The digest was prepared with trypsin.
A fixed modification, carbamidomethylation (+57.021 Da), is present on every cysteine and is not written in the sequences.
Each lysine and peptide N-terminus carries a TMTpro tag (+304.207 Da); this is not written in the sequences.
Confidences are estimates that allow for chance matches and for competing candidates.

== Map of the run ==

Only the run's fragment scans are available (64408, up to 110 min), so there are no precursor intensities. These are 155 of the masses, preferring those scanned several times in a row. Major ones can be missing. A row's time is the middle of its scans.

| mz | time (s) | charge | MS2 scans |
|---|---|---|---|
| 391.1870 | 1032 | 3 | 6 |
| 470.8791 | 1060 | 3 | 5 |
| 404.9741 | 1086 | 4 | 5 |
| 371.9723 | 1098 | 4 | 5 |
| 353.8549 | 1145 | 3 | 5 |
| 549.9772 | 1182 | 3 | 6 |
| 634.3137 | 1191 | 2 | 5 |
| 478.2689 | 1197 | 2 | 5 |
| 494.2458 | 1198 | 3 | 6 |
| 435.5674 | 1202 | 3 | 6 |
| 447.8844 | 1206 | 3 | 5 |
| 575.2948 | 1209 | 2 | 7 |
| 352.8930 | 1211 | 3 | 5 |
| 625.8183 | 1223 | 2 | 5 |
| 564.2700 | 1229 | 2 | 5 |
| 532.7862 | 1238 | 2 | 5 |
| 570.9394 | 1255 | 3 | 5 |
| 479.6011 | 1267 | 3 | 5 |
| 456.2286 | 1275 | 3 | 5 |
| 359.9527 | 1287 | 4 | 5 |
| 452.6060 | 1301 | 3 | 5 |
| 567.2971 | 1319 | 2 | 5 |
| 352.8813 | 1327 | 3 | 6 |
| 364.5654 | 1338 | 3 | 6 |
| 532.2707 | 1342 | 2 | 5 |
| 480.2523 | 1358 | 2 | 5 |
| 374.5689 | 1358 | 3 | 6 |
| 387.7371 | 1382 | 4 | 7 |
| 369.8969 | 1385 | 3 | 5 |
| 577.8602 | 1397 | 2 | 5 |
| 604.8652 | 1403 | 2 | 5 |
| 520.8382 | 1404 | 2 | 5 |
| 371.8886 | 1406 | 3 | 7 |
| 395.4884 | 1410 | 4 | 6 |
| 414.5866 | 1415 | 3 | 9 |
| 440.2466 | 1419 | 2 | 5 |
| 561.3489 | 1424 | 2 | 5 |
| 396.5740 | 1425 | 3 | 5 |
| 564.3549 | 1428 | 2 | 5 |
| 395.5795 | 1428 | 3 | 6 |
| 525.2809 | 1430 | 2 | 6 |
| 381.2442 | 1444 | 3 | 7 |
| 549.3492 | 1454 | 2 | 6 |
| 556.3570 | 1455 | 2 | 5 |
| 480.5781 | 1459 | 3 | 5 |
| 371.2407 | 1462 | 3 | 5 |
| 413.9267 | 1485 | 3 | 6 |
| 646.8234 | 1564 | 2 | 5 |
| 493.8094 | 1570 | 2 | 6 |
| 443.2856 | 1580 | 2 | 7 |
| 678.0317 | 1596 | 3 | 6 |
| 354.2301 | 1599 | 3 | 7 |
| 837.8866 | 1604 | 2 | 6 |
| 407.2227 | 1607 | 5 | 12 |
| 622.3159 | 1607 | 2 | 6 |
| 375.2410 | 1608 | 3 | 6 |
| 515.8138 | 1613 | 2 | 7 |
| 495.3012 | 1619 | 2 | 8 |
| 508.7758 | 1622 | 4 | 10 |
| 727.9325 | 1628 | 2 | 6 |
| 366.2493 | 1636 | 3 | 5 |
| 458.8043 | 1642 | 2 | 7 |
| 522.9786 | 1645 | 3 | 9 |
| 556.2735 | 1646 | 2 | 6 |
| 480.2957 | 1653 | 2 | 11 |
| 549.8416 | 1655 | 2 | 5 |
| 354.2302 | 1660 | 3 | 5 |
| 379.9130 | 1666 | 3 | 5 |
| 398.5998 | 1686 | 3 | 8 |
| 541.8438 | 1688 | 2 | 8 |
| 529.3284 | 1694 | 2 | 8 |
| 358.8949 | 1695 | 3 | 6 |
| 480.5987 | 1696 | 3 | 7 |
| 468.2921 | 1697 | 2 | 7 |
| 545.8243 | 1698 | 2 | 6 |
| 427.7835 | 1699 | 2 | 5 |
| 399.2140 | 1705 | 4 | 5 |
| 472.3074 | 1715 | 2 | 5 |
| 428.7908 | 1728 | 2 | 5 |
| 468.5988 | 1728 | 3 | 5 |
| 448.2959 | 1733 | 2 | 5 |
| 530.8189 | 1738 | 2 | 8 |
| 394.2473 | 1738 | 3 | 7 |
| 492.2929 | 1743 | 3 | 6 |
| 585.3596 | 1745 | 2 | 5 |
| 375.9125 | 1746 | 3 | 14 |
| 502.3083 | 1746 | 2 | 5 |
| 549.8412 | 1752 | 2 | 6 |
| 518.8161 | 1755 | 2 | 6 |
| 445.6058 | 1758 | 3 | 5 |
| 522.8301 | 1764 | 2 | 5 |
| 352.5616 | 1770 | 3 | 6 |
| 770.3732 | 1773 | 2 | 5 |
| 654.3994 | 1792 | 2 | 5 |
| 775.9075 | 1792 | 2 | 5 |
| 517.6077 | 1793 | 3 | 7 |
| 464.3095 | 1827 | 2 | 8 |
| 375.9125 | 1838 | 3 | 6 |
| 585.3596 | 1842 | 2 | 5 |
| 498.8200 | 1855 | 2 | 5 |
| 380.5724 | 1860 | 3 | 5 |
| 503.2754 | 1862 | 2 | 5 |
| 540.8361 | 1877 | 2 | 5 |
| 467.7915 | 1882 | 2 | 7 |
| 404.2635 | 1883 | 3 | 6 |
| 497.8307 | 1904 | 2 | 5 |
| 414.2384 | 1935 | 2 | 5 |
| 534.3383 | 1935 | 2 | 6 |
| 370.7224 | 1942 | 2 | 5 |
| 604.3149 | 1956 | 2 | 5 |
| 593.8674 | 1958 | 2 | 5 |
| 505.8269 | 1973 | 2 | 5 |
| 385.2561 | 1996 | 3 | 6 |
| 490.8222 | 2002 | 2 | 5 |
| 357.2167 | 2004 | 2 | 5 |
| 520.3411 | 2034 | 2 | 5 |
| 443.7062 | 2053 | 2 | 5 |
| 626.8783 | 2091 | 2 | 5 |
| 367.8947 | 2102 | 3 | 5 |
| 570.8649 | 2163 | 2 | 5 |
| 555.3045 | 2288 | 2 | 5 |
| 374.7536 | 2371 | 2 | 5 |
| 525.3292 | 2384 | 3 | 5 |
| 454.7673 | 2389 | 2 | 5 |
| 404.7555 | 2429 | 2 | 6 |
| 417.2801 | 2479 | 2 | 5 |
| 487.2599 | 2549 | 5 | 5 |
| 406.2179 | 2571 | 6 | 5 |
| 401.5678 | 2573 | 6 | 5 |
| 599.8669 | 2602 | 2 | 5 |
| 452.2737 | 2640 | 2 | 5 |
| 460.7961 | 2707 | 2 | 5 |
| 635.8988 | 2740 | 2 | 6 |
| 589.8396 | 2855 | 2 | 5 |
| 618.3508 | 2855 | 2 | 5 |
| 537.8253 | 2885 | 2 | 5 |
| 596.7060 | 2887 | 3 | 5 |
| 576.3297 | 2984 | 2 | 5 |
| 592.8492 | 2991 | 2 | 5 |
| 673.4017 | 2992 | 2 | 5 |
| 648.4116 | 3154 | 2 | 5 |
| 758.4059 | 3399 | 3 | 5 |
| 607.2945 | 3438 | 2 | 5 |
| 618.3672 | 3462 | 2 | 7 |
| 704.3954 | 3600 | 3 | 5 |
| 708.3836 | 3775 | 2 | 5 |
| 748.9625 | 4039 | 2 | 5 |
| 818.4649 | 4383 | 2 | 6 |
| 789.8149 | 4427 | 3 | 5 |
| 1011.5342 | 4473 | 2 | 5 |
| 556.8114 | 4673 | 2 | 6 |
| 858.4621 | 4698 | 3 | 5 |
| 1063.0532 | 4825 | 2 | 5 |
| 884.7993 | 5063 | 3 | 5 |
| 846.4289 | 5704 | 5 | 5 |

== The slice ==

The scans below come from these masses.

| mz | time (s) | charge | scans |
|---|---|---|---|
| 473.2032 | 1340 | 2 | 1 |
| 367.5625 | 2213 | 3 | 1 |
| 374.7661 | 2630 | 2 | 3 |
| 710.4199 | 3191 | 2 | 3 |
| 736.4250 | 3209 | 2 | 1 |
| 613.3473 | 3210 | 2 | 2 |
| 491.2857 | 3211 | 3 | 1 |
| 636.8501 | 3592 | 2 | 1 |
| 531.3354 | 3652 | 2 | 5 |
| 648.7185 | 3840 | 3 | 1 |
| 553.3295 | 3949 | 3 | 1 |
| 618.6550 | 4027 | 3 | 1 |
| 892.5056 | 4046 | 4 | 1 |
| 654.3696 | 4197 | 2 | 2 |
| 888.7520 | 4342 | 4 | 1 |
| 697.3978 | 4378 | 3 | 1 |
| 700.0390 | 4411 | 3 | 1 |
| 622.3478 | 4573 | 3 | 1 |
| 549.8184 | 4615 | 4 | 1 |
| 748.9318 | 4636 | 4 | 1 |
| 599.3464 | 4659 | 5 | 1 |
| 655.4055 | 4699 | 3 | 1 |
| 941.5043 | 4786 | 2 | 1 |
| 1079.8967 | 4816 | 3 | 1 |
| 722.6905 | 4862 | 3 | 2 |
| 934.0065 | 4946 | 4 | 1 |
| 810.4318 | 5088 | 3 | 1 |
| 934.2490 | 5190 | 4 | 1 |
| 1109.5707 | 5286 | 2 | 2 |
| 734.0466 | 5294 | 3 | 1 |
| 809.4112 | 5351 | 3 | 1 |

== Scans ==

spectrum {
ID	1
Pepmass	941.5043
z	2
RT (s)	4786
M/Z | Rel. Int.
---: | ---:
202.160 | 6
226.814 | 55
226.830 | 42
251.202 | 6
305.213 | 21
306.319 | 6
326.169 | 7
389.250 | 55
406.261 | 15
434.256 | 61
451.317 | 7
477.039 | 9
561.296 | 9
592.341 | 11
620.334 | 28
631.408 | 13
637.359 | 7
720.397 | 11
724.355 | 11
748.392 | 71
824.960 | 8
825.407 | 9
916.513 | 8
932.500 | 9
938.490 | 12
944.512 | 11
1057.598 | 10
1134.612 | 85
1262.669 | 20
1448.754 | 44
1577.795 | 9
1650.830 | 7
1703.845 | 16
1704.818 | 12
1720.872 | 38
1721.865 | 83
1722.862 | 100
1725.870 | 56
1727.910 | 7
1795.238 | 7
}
Suggested sequence: EWQPVLTYGDLTR, probability 0.99
Matched peaks: 305.213 is intact tag | 389.250 is y3 | 406.261 is a1 | 434.256 is b1 | 561.296 is y5 | 592.341 is a2 | 620.334 is b2 | 720.397 is a3 | 724.355 is y6 | 748.392 is b3 | 825.407 is y7 | 916.513 is a5 | 932.500 is parent-H2O²⁺ | 938.490 is y8 | 944.512 is b5 | 1057.598 is b6 | 1134.612 is y10 | 1262.669 is y11 | 1448.754 is y12

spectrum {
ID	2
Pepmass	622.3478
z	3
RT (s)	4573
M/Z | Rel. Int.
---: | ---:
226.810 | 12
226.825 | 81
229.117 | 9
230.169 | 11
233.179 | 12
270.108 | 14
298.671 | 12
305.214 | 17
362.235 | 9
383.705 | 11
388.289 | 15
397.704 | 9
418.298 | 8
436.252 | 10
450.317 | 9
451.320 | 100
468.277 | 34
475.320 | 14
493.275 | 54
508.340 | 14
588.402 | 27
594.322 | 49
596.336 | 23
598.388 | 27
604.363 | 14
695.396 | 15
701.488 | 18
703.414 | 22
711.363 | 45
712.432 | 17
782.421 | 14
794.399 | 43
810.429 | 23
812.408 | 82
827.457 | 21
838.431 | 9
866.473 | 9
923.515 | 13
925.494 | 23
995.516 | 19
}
Suggested sequence: YQDTIIDNFK, probability 0.99
Matched peaks: 229.117 is internal ID | 305.214 is intact tag | 451.320 is y1 | 468.277 is b1 | 596.336 is b2 | 598.388 is y2 | 711.363 is b3 | 712.432 is y3 | 794.399 is b4-H2O | 810.429 is y4-NH3 | 812.408 is b4 | 827.457 is y4 | 923.515 is y5-NH3 | 925.494 is b5

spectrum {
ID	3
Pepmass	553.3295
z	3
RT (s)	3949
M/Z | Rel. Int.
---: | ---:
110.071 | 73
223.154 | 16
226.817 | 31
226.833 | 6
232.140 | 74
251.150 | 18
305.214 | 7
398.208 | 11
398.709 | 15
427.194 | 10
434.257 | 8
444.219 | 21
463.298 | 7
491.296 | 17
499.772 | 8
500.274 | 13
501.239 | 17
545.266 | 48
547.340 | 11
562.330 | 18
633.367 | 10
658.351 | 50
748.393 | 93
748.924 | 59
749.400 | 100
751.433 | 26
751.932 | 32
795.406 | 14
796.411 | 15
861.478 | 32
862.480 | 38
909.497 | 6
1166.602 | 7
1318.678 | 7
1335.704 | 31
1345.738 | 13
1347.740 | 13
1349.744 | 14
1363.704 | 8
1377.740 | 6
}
Suggested sequence: not identified
Part of the spectrum fits: WAADIHITPDGR (3+, m/z 552.63): 232.140 is y2 | 444.219 is y4 | 545.266 is y5 | 562.330 is b2 | 633.367 is b3 | 658.351 is y6 | 748.393 is b4 | 795.406 is y7 | 861.478 is b5

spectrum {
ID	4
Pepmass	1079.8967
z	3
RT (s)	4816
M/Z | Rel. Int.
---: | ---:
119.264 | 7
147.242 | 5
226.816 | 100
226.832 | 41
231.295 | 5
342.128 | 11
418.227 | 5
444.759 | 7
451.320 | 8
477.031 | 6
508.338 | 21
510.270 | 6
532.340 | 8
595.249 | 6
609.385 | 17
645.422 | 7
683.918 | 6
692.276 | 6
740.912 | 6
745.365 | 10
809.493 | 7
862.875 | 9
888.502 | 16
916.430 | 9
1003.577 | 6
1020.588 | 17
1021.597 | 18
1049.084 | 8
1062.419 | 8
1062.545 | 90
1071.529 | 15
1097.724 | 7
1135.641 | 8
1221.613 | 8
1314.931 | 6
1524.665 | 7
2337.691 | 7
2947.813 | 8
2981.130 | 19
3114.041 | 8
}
Suggested sequence: AGVLGGEMMAQGTPDELAANPNSLTGK, probability 0.90
Matched peaks: 342.128 is internal PDE | 451.320 is y1 | 508.338 is y2 | 532.340 is b3 | 609.385 is y3 | 645.422 is b4 | 809.493 is y5 | 888.502 is b7 | 1003.577 is y7-NH3 | 1020.588 is y7 | 1021.597 is y7 13C | 1221.613 is b10

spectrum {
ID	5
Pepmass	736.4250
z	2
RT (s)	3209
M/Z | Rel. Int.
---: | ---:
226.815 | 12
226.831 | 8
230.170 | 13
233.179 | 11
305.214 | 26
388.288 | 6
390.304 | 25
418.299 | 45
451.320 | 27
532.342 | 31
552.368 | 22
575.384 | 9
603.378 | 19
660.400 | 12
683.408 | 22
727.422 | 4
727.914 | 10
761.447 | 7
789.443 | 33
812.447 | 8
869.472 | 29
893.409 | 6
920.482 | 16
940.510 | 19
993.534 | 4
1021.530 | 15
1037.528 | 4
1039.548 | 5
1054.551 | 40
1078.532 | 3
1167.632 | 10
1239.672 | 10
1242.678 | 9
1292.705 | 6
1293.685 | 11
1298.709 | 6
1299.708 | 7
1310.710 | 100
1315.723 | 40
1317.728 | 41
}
Suggested sequence: INAGEMTK, probability 0.99
Matched peaks: 305.214 is intact tag | 390.304 is a1 | 418.299 is b1 | 451.320 is y1 | 532.342 is b2 | 552.368 is y2 | 575.384 is a3 | 603.378 is b3 | 660.400 is b4 | 683.408 is y3 | 727.422 is parent-H2O²⁺ | 727.914 is parent-NH3²⁺ | 761.447 is a5 | 789.443 is b5 | 812.447 is y4 | 869.472 is y5 | 920.482 is b6 | 940.510 is y6 | 993.534 is a7 | 1021.530 is b7 | 1037.528 is y7-NH3 | 1054.551 is y7

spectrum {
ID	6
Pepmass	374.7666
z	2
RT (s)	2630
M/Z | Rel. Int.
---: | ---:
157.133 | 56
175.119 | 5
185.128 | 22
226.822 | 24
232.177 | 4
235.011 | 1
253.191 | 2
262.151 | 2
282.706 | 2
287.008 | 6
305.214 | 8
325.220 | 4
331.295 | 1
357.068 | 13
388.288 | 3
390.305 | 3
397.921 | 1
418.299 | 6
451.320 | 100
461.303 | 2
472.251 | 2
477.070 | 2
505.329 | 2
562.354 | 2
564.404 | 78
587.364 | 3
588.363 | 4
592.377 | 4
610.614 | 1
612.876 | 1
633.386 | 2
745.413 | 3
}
Suggested sequence: unknown

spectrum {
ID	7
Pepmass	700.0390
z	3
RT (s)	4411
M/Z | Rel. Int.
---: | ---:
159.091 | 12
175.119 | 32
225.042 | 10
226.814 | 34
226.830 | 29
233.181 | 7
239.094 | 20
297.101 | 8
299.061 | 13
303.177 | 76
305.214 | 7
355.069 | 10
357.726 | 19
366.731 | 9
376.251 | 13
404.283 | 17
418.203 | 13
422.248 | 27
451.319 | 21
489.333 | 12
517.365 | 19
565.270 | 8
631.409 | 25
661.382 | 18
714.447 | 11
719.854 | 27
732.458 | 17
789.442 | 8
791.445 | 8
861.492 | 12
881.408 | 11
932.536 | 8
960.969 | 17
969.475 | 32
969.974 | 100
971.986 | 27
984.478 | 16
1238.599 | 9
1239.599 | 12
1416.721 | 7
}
Suggested sequence: VLNTEAATLTSQFN[+0.9840]QR, probability 0.98
Matched peaks: 175.119 is y1 | 303.177 is y2 | 305.214 is intact tag | 404.283 is b1 | 418.203 is y3 | 517.365 is b2 | 565.270 is y4 | 631.409 is b3 | 714.447 is b4-H2O | 732.458 is b4 | 861.492 is b5 | 881.408 is y7 | 932.536 is b6

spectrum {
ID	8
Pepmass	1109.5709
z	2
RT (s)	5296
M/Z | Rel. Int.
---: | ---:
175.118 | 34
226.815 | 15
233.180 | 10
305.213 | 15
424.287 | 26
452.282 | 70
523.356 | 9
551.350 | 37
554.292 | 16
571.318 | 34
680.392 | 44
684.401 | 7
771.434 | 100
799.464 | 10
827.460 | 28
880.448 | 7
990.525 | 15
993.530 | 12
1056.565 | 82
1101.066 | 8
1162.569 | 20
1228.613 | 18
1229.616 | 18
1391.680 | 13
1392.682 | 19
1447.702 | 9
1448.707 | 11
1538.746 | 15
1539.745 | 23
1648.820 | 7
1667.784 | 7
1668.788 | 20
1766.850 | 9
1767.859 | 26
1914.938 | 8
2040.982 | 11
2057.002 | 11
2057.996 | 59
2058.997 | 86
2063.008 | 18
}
Suggested sequence: FVEFYGDGLDSLPLADR, probability 0.99
Matched peaks: 175.118 is y1 | 305.213 is intact tag | 424.287 is a1 | 452.282 is b1 | 523.356 is a2 | 551.350 is b2 | 554.292 is y5-NH3 | 571.318 is y5 | 680.392 is b3 | 684.401 is y6 | 771.434 is y7 | 799.464 is a4 | 827.460 is b4 | 990.525 is b5 | 1056.565 is y10 | 1162.569 is b7 | 1228.613 is y12 | 1229.616 is y12 13C | 1391.680 is y13 | 1392.682 is y13 13C | 1447.702 is b10 | 1448.707 is b10 13C | 1538.746 is y14 | 1539.745 is y14 13C | 1667.784 is y15 | 1766.850 is y16

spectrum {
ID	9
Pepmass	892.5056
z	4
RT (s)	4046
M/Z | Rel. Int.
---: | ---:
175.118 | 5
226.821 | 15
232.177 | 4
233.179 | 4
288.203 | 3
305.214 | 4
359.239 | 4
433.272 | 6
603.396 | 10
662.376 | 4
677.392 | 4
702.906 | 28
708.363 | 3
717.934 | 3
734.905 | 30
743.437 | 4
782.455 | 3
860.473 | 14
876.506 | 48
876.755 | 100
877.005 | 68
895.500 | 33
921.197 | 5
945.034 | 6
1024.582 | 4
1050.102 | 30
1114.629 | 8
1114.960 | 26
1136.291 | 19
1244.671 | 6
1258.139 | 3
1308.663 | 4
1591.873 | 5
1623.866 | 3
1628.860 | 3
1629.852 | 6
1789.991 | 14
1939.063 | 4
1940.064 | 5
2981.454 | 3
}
Suggested sequence: QM[+15.9949]QVGGKDPLVPEENDKTTVIALR, probability 0.99
Matched peaks: 175.118 is y1 | 288.203 is y2 | 305.214 is intact tag | 359.239 is y3 | 433.272 is b1 | 603.396 is y8²⁺ | 662.376 is internal NDK | 677.392 is b7²⁺ | 708.363 is b3 | 717.934 is y10²⁺ | 734.905 is b8²⁺ | 743.437 is b4-CH4SO | 782.455 is y11²⁺ | 876.506 is parent-CH4SO⁴⁺ | 876.755 is parent-CH4SO⁴⁺ 13C | 877.005 is parent-CH4SO⁴⁺ 13C2 | 895.500 is y13²⁺ | 945.034 is y14²⁺ | 1050.102 is y16²⁺ | 1789.991 is y13

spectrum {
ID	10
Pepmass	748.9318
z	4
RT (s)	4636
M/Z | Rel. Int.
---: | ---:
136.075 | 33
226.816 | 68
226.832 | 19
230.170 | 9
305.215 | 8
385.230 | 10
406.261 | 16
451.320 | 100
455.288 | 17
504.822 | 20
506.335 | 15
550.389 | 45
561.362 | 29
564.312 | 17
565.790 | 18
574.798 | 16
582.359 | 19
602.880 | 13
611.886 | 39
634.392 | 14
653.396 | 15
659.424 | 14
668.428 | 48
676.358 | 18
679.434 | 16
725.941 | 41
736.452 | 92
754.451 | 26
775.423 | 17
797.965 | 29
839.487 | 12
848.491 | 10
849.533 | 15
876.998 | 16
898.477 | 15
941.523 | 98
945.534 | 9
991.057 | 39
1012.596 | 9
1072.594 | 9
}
Suggested sequence: KGDVITLDGSTGEVYLGEVK, probability 0.99
Matched peaks: 136.075 is immonium Y | 305.215 is intact tag | 451.320 is y1 | 455.288 is b3²⁺ | 504.822 is b4²⁺ | 550.389 is y2 | 561.362 is b5²⁺ | 602.880 is b6-H2O²⁺ | 611.886 is b6²⁺ | 659.424 is b7-H2O²⁺ | 668.428 is b7²⁺ | 679.434 is y3 | 725.941 is b8²⁺ | 736.452 is y4 | 754.451 is b9²⁺ | 797.965 is b10²⁺ | 839.487 is b11-H2O²⁺ | 848.491 is b11²⁺ | 849.533 is y5 | 876.998 is b12²⁺ | 941.523 is b13²⁺ | 991.057 is b14²⁺ | 1012.596 is y6 | 1072.594 is b15²⁺

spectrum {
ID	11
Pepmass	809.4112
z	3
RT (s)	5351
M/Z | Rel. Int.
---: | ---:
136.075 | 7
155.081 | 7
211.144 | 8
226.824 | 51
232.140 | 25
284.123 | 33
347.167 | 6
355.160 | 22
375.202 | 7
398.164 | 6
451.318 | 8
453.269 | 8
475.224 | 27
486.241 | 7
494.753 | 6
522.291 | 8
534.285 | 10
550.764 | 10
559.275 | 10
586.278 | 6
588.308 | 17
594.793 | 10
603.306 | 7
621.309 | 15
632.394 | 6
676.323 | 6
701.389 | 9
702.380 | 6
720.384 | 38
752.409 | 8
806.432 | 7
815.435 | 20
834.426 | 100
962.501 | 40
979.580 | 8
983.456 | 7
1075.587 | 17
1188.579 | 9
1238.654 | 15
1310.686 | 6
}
Suggested sequence: NDSVNPGEAYLFNLLGADGR, probability 0.99
Matched peaks: 136.075 is immonium Y | 155.081 is internal PG | 232.140 is y2 | 284.123 is internal PGE | 347.167 is y3 | 355.160 is internal PGEA | 375.202 is internal LFN | 398.164 is internal NPGE | 475.224 is y5 | 534.285 is b2 | 588.308 is y6 | 603.306 is b3-H2O | 621.309 is b3 | 701.389 is y7 | 720.384 is b4 | 806.432 is a5 | 815.435 is y8 | 834.426 is b5 | 962.501 is y9 | 1075.587 is y10 | 1188.579 is b9 | 1238.654 is y11

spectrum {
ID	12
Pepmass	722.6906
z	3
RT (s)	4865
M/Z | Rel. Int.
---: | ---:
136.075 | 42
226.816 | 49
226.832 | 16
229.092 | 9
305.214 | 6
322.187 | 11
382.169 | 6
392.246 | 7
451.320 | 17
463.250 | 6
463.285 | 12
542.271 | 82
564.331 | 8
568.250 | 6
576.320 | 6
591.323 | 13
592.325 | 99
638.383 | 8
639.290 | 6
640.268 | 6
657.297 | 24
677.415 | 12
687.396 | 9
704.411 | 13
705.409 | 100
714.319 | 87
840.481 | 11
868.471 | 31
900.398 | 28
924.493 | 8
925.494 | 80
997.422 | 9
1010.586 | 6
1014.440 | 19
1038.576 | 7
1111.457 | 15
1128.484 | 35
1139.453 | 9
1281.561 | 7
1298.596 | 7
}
Suggested sequence: SAELYGINNWGN[+0.9840]GYFR, probability 0.99
Matched peaks: 136.075 is immonium Y | 229.092 is internal NN | 305.214 is intact tag | 322.187 is y2 | 392.246 is b1 | 463.285 is b2 | 542.271 is y4 | 564.331 is a3 | 592.325 is b3 | 640.268 is y5-NH3 | 657.297 is y5 | 677.415 is a4 | 687.396 is b4-H2O | 705.409 is b4 | 714.319 is y6 | 840.481 is a5 | 868.471 is b5 | 900.398 is y7 | 925.494 is b6 | 997.422 is y8-NH3 | 1010.586 is a7 | 1014.440 is y8 | 1038.576 is b7 | 1111.457 is y9-NH3 | 1128.484 is y9 | 1281.561 is y11-NH3 | 1298.596 is y11

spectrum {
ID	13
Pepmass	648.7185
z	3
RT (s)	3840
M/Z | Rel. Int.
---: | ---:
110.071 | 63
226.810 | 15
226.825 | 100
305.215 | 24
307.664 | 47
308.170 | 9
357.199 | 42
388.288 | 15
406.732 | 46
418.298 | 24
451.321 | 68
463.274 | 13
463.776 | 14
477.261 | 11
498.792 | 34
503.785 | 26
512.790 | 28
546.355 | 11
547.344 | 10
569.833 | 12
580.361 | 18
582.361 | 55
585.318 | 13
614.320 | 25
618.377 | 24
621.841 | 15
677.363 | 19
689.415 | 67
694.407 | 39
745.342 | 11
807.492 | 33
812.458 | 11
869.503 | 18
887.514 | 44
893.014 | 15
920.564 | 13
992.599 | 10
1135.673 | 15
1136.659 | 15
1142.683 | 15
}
Suggested sequence: IEAAPTHLLNEK, probability 0.99
Matched peaks: 110.071 is immonium H | 305.215 is intact tag | 418.298 is b1 | 451.321 is y1 | 503.785 is b7-H2O²⁺ | 512.790 is b7²⁺ | 547.344 is b2 | 580.361 is y2 | 618.377 is b3 | 689.415 is b4 | 694.407 is y3 | 807.492 is y4 | 869.503 is b6-H2O | 887.514 is b6 | 920.564 is y5

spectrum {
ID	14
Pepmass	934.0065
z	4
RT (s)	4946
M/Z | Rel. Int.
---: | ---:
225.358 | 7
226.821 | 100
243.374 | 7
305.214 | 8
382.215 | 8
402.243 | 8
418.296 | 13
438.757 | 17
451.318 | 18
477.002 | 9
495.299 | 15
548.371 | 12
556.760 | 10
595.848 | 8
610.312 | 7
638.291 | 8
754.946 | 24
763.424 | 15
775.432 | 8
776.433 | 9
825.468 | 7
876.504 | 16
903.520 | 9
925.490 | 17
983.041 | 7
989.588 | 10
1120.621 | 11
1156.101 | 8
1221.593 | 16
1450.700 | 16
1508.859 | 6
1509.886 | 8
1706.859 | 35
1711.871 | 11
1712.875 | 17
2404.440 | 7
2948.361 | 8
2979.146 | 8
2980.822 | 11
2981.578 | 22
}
Suggested sequence: TQTGALIMIFDSADGAADAAPAQAEEKK, probability 0.90
Matched peaks: 305.214 is intact tag | 451.318 is y1 | 754.946 is y8²⁺ | 763.424 is b5 | 876.504 is b6 | 983.041 is y14²⁺ | 989.588 is b7 | 1120.621 is b8

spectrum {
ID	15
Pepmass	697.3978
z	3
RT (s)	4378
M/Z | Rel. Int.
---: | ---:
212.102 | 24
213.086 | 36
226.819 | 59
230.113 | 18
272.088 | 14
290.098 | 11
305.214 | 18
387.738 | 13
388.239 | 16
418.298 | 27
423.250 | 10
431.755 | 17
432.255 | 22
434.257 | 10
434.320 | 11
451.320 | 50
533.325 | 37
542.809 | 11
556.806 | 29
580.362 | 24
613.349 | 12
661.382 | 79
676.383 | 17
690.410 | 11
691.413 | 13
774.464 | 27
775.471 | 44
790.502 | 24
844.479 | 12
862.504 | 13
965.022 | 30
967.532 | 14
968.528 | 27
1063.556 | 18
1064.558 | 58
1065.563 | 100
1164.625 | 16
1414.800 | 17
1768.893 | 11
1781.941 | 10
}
Suggested sequence: ELEPAFLSEYRK, probability 0.90
Matched peaks: 305.214 is intact tag | 434.257 is b1 | 451.320 is y1 | 676.383 is b3 | 844.479 is b5 | 1414.800 is y9

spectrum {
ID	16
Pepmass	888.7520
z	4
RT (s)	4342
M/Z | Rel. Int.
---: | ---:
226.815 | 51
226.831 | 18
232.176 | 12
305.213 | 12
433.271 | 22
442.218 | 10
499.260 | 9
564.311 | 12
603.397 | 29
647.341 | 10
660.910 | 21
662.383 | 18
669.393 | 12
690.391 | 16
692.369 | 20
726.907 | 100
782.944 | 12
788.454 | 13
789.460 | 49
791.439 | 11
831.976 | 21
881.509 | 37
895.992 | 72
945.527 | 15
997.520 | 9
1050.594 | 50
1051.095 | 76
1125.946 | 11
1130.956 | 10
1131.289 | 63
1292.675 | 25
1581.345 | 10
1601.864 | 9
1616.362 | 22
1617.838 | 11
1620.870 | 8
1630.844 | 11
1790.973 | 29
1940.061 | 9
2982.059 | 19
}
Suggested sequence: QMQVGGKDPLVPEEN[+0.9840]DKTTVIALR, probability 0.90
Matched peaks: 305.213 is intact tag | 433.271 is b1 | 564.311 is b2 | 603.397 is y8²⁺ | 660.910 is y9²⁺ | 669.393 is b7²⁺ | 692.369 is b3 | 726.907 is b8²⁺ | 782.944 is y11²⁺ | 791.439 is b4 | 831.976 is b10²⁺ | 881.509 is b11²⁺ | 895.992 is y13²⁺ | 945.527 is y14²⁺ | 1050.594 is y16²⁺ | 1051.095 is y16²⁺ 13C | 1790.973 is y13

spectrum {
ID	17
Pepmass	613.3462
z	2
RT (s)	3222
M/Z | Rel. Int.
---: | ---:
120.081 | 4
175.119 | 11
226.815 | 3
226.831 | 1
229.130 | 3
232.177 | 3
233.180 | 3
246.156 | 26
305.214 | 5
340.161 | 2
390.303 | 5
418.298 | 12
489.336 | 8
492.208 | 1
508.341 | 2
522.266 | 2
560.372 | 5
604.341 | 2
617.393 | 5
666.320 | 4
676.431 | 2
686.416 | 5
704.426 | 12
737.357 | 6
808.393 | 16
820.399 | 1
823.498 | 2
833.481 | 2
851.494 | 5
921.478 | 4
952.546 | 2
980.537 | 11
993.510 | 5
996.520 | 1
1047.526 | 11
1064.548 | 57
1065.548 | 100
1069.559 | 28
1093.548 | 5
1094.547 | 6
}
Suggested sequence: LAAGSFEAR, probability 0.99
Matched peaks: 120.081 is immonium F | 175.119 is y1 | 229.130 is y2-NH3 | 246.156 is y2 | 305.214 is intact tag | 390.303 is a1 | 418.298 is b1 | 489.336 is b2 | 522.266 is y4 | 560.372 is b3 | 604.341 is parent-H2O²⁺ | 617.393 is b4 | 666.320 is y6 | 676.431 is a5 | 686.416 is b5-H2O | 704.426 is b5 | 737.357 is y7 | 808.393 is y8 | 823.498 is a6 | 833.481 is b6-H2O | 851.494 is b6 | 952.546 is a7 | 980.537 is b7

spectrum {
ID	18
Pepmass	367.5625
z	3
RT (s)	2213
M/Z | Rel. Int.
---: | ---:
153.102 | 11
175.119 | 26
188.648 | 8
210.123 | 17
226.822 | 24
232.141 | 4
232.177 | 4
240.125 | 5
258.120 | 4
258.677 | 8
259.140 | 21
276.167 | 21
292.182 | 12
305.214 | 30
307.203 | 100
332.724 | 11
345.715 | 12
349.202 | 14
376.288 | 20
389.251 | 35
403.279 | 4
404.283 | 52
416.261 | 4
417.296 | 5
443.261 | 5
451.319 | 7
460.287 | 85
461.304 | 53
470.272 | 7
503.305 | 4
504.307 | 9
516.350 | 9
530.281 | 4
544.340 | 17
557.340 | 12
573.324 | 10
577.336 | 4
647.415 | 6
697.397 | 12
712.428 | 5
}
Suggested sequence: no peptide assigned

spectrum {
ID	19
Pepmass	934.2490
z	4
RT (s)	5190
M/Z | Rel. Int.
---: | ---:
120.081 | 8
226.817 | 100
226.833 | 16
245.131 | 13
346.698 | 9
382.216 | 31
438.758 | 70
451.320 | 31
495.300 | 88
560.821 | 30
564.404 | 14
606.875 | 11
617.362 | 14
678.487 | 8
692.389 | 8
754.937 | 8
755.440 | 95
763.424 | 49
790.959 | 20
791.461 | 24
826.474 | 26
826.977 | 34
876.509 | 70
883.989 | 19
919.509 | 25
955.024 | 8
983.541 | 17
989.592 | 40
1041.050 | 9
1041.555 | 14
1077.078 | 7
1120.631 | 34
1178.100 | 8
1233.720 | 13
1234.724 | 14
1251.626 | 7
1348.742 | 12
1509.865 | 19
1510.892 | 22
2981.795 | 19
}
Against scan 14, this peptide measures about 0.97 Da heavier. Recurring here: scan 14's b5, b6, b7, b8 and y1. Shifted by that mass, divided by the ion's charge: scan 14's y8²⁺ to 755.440, y14²⁺ to 983.541.
Suggested sequence: TQTGALIMIFDSADGAADAAPAQ[+0.9840]AEEKK, probability 0.95
Matched peaks: 120.081 is immonium F | 245.131 is internal IM | 451.320 is y1 | 606.875 is y5²⁺ | 617.362 is b3-H2O | 692.389 is b4 | 755.440 is y8²⁺ | 763.424 is b5 | 790.959 is y9²⁺ | 791.461 is y9²⁺ 13C | 826.474 is y10²⁺ | 826.977 is y10²⁺ 13C | 876.509 is b6 | 883.989 is y11²⁺ | 919.509 is y12²⁺ | 955.024 is y13²⁺ | 983.541 is y14²⁺ | 989.592 is b7 | 1041.050 is y15²⁺ | 1041.555 is y15²⁺ 13C | 1120.631 is b8 | 1233.720 is b9 | 1234.724 is b9 13C | 1509.865 is y8

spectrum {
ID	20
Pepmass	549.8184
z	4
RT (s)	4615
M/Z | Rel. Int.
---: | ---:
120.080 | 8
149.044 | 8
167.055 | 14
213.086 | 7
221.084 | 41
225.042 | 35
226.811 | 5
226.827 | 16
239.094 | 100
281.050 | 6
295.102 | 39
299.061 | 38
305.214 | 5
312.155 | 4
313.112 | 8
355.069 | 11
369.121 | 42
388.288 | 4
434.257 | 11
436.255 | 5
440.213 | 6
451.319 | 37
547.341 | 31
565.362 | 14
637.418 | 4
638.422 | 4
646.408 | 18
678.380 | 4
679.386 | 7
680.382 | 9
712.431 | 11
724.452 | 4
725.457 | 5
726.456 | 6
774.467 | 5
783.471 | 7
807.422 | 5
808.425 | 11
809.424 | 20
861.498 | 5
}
Suggested sequence: ELVQSPDVQIAFNK, probability 0.99
Matched peaks: 120.080 is immonium F | 305.214 is intact tag | 312.155 is internal PDV | 434.257 is b1 | 440.213 is internal PDVQ | 451.319 is y1 | 547.341 is b2 | 565.362 is y2 | 646.408 is b3 | 712.431 is y3 | 774.467 is b4 | 783.471 is y4 | 861.498 is b5

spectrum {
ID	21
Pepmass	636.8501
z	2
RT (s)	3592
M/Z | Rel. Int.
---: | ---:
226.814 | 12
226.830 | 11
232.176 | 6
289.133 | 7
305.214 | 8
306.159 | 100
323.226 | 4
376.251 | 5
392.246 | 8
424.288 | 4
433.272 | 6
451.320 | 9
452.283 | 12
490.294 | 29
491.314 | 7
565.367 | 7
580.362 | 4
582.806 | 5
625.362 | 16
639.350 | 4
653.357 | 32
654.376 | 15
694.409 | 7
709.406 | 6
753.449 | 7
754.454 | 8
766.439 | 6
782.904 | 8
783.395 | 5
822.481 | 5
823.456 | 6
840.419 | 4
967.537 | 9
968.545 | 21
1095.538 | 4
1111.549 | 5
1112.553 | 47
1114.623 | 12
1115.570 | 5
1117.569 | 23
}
Suggested sequence: SVYVVDMR, probability 0.99
Matched peaks: 289.133 is y2-NH3 | 305.214 is intact tag | 306.159 is y2 | 392.246 is b1 | 491.314 is b2 | 654.376 is b3 | 753.449 is b4 | 967.537 is b6

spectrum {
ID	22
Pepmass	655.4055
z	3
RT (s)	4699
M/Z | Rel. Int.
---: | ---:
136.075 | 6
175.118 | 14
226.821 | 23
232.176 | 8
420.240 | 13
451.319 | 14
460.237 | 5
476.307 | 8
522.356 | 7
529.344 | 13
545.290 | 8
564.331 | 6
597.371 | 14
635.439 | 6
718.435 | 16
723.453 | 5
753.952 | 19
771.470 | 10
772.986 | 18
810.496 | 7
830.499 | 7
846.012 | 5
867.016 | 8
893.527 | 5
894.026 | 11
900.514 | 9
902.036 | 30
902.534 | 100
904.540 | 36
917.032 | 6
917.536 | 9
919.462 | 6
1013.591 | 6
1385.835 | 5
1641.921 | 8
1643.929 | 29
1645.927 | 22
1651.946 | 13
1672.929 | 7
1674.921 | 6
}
Suggested sequence: DVKIEIEAIAVR, probability 0.65; alternatively DVKLEIEAIAVR, probability 0.35
The I/L forms fit the peaks equally well.
Matched peaks for the first candidate: 175.118 is y1 | 420.240 is b1 | 476.307 is b3²⁺ | 529.344 is y5 | 597.371 is b5²⁺ | 718.435 is b7²⁺ | 723.453 is y10²⁺ | 753.952 is b8²⁺ | 771.470 is y7 | 772.986 is y11²⁺ | 810.496 is b9²⁺ | 846.012 is b10²⁺ | 900.514 is y8 | 1013.591 is y9

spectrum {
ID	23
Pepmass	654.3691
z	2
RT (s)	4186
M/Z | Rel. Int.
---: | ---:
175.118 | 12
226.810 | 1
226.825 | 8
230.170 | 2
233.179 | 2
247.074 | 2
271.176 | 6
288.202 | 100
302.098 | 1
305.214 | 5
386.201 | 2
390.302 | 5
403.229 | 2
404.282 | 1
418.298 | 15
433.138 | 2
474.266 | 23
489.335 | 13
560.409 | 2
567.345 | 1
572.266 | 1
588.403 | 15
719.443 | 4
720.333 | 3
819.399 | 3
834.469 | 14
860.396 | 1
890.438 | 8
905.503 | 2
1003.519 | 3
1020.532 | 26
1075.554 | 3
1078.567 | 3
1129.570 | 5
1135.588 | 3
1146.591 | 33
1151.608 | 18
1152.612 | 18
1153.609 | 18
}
Suggested sequence: LAVMDADLR, probability 0.99
Matched peaks: 175.118 is y1 | 247.074 is internal MD | 271.176 is y2-NH3 | 288.202 is y2 | 302.098 is internal DAD | 305.214 is intact tag | 386.201 is y3-NH3 | 390.302 is a1 | 403.229 is y3 | 418.298 is b1 | 433.138 is internal MDAD | 474.266 is y4 | 489.335 is b2 | 560.409 is a3 | 572.266 is y5-NH3 | 588.403 is b3 | 719.443 is b4 | 720.333 is y6 | 819.399 is y7 | 834.469 is b5 | 890.438 is y8 | 905.503 is b6 | 1020.532 is b7

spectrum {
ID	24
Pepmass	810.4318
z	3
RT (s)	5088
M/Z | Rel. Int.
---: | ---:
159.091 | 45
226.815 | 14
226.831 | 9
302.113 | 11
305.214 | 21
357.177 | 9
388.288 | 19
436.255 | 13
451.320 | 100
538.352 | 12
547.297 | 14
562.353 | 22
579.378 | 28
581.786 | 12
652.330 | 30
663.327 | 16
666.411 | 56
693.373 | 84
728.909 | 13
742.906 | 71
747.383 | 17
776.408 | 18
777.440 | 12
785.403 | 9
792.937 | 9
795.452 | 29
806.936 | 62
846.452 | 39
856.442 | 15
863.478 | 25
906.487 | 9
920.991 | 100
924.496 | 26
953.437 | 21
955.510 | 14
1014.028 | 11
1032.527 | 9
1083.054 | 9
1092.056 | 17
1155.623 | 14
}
Suggested sequence: ETPDVWEISLVATHPQFR, probability 0.90
Matched peaks: 159.091 is immonium W | 305.214 is intact tag | 547.297 is y4 | 747.383 is b4 | 785.403 is y6 | 846.452 is b5 | 856.442 is y7 | 955.510 is y8 | 1032.527 is b6 | 1155.623 is y10

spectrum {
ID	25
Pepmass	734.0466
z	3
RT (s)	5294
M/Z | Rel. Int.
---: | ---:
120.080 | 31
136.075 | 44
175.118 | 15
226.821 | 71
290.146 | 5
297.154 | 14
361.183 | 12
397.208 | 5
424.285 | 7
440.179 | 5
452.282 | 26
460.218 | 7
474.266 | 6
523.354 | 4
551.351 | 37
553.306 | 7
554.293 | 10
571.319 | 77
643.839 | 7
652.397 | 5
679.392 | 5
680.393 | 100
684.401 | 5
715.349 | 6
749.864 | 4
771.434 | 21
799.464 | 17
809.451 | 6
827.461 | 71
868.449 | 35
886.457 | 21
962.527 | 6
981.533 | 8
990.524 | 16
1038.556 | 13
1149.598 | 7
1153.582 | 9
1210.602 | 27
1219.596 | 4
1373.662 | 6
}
Compared with scan 8, this peptide measures about 18.01 Da lighter. The peaks in common include scan 8's b2, b3, b4, b5, y1, y5, y6 and y7. Moved by the same mass: scan 8's y10 to 1038.556, y12 to 1210.602, y13 to 1373.662.
Suggested sequence: FVEFYGDGLD[-18.0106]SLPLADR, probability 0.90
Matched peaks: 120.080 is immonium F | 136.075 is immonium Y | 175.118 is y1 | 290.146 is y2 | 361.183 is y3 | 397.208 is internal PLAD | 424.285 is a1 | 440.179 is internal EFY | 452.282 is b1 | 474.266 is y4 | 523.354 is a2 | 551.351 is b2 | 553.306 is y5-H2O | 554.293 is y5-NH3 | 571.319 is y5 | 652.397 is a3 | 680.393 is b3 | 684.401 is y6 | 771.434 is y7 | 799.464 is a4 | 809.451 is b4-H2O | 827.461 is b4 | 868.449 is y8 | 962.527 is a5 | 981.533 is y9 | 990.524 is b5 | 1038.556 is y10 | 1153.582 is y11 | 1210.602 is y12 | 1219.596 is b8 | 1373.662 is y13

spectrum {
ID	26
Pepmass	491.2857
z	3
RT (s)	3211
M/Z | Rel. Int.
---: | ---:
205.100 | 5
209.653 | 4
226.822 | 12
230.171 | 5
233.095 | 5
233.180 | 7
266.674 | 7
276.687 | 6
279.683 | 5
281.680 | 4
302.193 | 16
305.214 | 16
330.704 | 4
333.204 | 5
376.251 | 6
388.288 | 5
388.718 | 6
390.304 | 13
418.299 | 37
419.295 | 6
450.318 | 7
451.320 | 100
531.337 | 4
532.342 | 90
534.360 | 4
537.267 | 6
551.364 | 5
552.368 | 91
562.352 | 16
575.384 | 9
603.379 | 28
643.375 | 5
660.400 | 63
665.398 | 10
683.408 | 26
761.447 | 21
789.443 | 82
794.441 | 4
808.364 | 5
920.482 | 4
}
The same neutral mass as scan 5, in a different charge state and at about the same time. Recurring here: scan 5's b2, b3, b4, b5, b6, y1, y2 and y3.
Suggested sequence: INAGEMTK, probability 0.99
Matched peaks: 205.100 is internal MT-CO | 233.095 is internal MT | 276.687 is y2²⁺ | 305.214 is intact tag | 333.204 is y3-H2O²⁺ | 390.304 is a1 | 418.299 is b1 | 451.320 is y1 | 532.342 is b2 | 534.360 is y2-H2O | 552.368 is y2 | 575.384 is a3 | 603.379 is b3 | 643.375 is b4-NH3 | 660.400 is b4 | 665.398 is y3-H2O | 683.408 is y3 | 761.447 is a5 | 789.443 is b5 | 794.441 is y4-H2O | 920.482 is b6

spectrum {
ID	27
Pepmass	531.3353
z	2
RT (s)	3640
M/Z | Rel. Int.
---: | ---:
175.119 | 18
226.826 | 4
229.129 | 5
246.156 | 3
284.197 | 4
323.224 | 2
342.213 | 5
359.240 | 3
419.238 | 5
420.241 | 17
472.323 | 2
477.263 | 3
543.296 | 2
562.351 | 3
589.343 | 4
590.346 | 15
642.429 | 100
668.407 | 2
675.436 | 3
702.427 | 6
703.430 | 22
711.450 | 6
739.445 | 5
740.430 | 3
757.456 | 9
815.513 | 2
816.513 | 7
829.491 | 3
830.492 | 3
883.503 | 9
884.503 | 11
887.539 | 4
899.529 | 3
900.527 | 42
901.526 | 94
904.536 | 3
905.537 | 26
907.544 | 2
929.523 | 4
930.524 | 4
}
Suggested sequence: N[+0.9840]GLLLAR, probability 0.99
Matched peaks: 175.119 is y1 | 229.129 is y2-NH3 | 246.156 is y2 | 284.197 is internal GLL | 342.213 is y3-NH3 | 359.240 is y3 | 420.241 is b1 | 472.323 is y4 | 477.263 is b2 | 562.351 is a3 | 590.346 is b3 | 642.429 is y6 | 675.436 is a4 | 703.430 is b4 | 816.513 is b5

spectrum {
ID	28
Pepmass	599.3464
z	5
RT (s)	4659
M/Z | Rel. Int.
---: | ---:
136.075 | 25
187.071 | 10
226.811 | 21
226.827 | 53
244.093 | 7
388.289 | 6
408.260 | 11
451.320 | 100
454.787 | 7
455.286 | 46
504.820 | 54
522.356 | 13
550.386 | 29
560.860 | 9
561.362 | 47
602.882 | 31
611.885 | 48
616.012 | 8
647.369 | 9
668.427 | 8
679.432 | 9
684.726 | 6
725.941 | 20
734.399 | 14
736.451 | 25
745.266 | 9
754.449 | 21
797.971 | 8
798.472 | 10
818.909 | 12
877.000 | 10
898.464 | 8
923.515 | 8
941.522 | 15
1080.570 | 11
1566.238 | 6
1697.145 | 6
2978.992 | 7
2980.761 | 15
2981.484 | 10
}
Same neutral mass as scan 10, in a different charge state and at about the same time. Recurring here: scan 10's b9²⁺, b10²⁺, b12²⁺, b13²⁺, y1, y2, y3 and y4.
Suggested sequence: KGDVITLDGSTGEVYLGEVK, probability 0.99
Matched peaks: 136.075 is immonium Y | 187.071 is internal GE | 451.320 is y1 | 455.286 is b3²⁺ | 504.820 is b4²⁺ | 550.386 is y2 | 561.362 is b5²⁺ | 602.882 is b6-H2O²⁺ | 611.885 is b6²⁺ | 668.427 is b7²⁺ | 679.432 is y3 | 725.941 is b8²⁺ | 734.399 is y11-H2O²⁺ | 736.451 is y4 | 754.449 is b9²⁺ | 797.971 is b10²⁺ | 798.472 is b10²⁺ 13C | 877.000 is b12²⁺ | 941.522 is b13²⁺

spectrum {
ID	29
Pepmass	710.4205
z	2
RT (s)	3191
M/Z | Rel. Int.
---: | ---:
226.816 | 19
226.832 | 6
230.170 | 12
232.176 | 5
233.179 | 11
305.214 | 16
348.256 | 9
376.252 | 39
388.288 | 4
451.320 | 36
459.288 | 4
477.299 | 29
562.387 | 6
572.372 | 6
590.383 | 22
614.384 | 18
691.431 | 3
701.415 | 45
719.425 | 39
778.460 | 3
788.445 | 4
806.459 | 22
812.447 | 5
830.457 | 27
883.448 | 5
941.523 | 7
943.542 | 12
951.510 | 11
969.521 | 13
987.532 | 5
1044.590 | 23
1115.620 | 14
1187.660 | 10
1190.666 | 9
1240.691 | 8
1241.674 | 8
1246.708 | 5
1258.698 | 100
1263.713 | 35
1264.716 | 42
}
Suggested sequence: ATIESYK, probability 0.99
Matched peaks: 305.214 is intact tag | 348.256 is a1 | 376.252 is b1 | 451.320 is y1 | 459.288 is b2-H2O | 477.299 is b2 | 562.387 is a3 | 572.372 is b3-H2O | 590.383 is b3 | 614.384 is y2 | 691.431 is a4 | 701.415 is y3 | 719.425 is b4 | 778.460 is a5 | 788.445 is b5-H2O | 806.459 is b5 | 812.447 is y4-H2O | 830.457 is y4 | 941.523 is a6 | 943.542 is y5 | 951.510 is b6-H2O | 969.521 is b6 | 1044.590 is y6

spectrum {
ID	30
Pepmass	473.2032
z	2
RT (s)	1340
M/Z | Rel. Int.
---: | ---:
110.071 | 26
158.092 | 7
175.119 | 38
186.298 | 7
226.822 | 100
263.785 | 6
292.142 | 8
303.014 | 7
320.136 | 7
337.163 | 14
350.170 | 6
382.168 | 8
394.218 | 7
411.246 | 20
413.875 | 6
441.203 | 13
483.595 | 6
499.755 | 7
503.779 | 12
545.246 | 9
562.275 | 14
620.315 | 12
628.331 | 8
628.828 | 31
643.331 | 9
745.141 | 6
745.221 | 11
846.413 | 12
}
Suggested sequence: unknown

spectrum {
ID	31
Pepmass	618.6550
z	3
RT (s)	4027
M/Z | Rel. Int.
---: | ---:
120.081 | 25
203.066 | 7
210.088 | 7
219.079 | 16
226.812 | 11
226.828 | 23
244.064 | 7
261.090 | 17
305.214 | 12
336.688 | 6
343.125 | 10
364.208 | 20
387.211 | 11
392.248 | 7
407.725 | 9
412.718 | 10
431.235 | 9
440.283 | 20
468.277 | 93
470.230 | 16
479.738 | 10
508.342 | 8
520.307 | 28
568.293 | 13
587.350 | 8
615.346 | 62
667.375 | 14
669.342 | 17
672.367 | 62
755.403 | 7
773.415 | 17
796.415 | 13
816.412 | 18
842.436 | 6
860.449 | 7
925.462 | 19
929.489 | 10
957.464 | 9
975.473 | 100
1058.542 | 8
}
Suggested sequence: SQFEELFTHQQR, probability 0.99
Matched peaks: 120.081 is immonium F | 305.214 is intact tag | 392.248 is b1 | 431.235 is y3 | 520.307 is b2 | 568.293 is y4 | 667.375 is b3 | 669.342 is y5 | 796.415 is b4 | 816.412 is y6 | 925.462 is b5 | 929.489 is y7 | 1058.542 is y8

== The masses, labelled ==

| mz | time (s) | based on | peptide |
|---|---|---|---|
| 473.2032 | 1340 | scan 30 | no label |
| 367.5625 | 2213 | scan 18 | no label |
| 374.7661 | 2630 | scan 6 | no label |
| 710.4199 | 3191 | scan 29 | ATIESYK |
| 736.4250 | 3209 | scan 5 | INAGEMTK |
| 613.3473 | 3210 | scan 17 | LAAGSFEAR |
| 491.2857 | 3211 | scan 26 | INAGEMTK |
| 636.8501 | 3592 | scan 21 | SVYVVDMR |
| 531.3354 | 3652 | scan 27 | N[+0.9840]GLLLAR |
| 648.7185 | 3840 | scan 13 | IEAAPTHLLNEK |
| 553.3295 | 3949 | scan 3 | no label |
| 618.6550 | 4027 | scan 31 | SQFEELFTHQQR |
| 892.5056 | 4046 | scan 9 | QM[+15.9949]QVGGKDPLVPEENDKTTVIALR |
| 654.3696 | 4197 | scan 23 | LAVMDADLR |
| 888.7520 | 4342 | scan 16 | QMQVGGKDPLVPEEN[+0.9840]DKTTVIALR |
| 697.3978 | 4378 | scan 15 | ELEPAFLSEYRK |
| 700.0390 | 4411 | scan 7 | VLNTEAATLTSQFN[+0.9840]QR |
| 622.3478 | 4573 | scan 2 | YQDTIIDNFK |
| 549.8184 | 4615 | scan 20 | ELVQSPDVQIAFNK |
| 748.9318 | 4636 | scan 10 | KGDVITLDGSTGEVYLGEVK |
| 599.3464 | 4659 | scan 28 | KGDVITLDGSTGEVYLGEVK |
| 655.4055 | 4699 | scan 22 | DVKIEIEAIAVR (I or L uncertain) |
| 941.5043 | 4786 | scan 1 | EWQPVLTYGDLTR |
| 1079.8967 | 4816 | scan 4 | AGVLGGEMMAQGTPDELAANPNSLTGK |
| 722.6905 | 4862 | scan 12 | SAELYGINNWGN[+0.9840]GYFR |
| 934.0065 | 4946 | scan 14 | TQTGALIMIFDSADGAADAAPAQAEEKK |
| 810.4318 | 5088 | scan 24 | ETPDVWEISLVATHPQFR |
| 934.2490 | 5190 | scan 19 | TQTGALIMIFDSADGAADAAPAQ[+0.9840]AEEKK |
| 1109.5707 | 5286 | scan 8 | FVEFYGDGLDSLPLADR |
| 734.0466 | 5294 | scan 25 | FVEFYGDGLD[-18.0106]SLPLADR |
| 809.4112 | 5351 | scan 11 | NDSVNPGEAYLFNLLGADGR |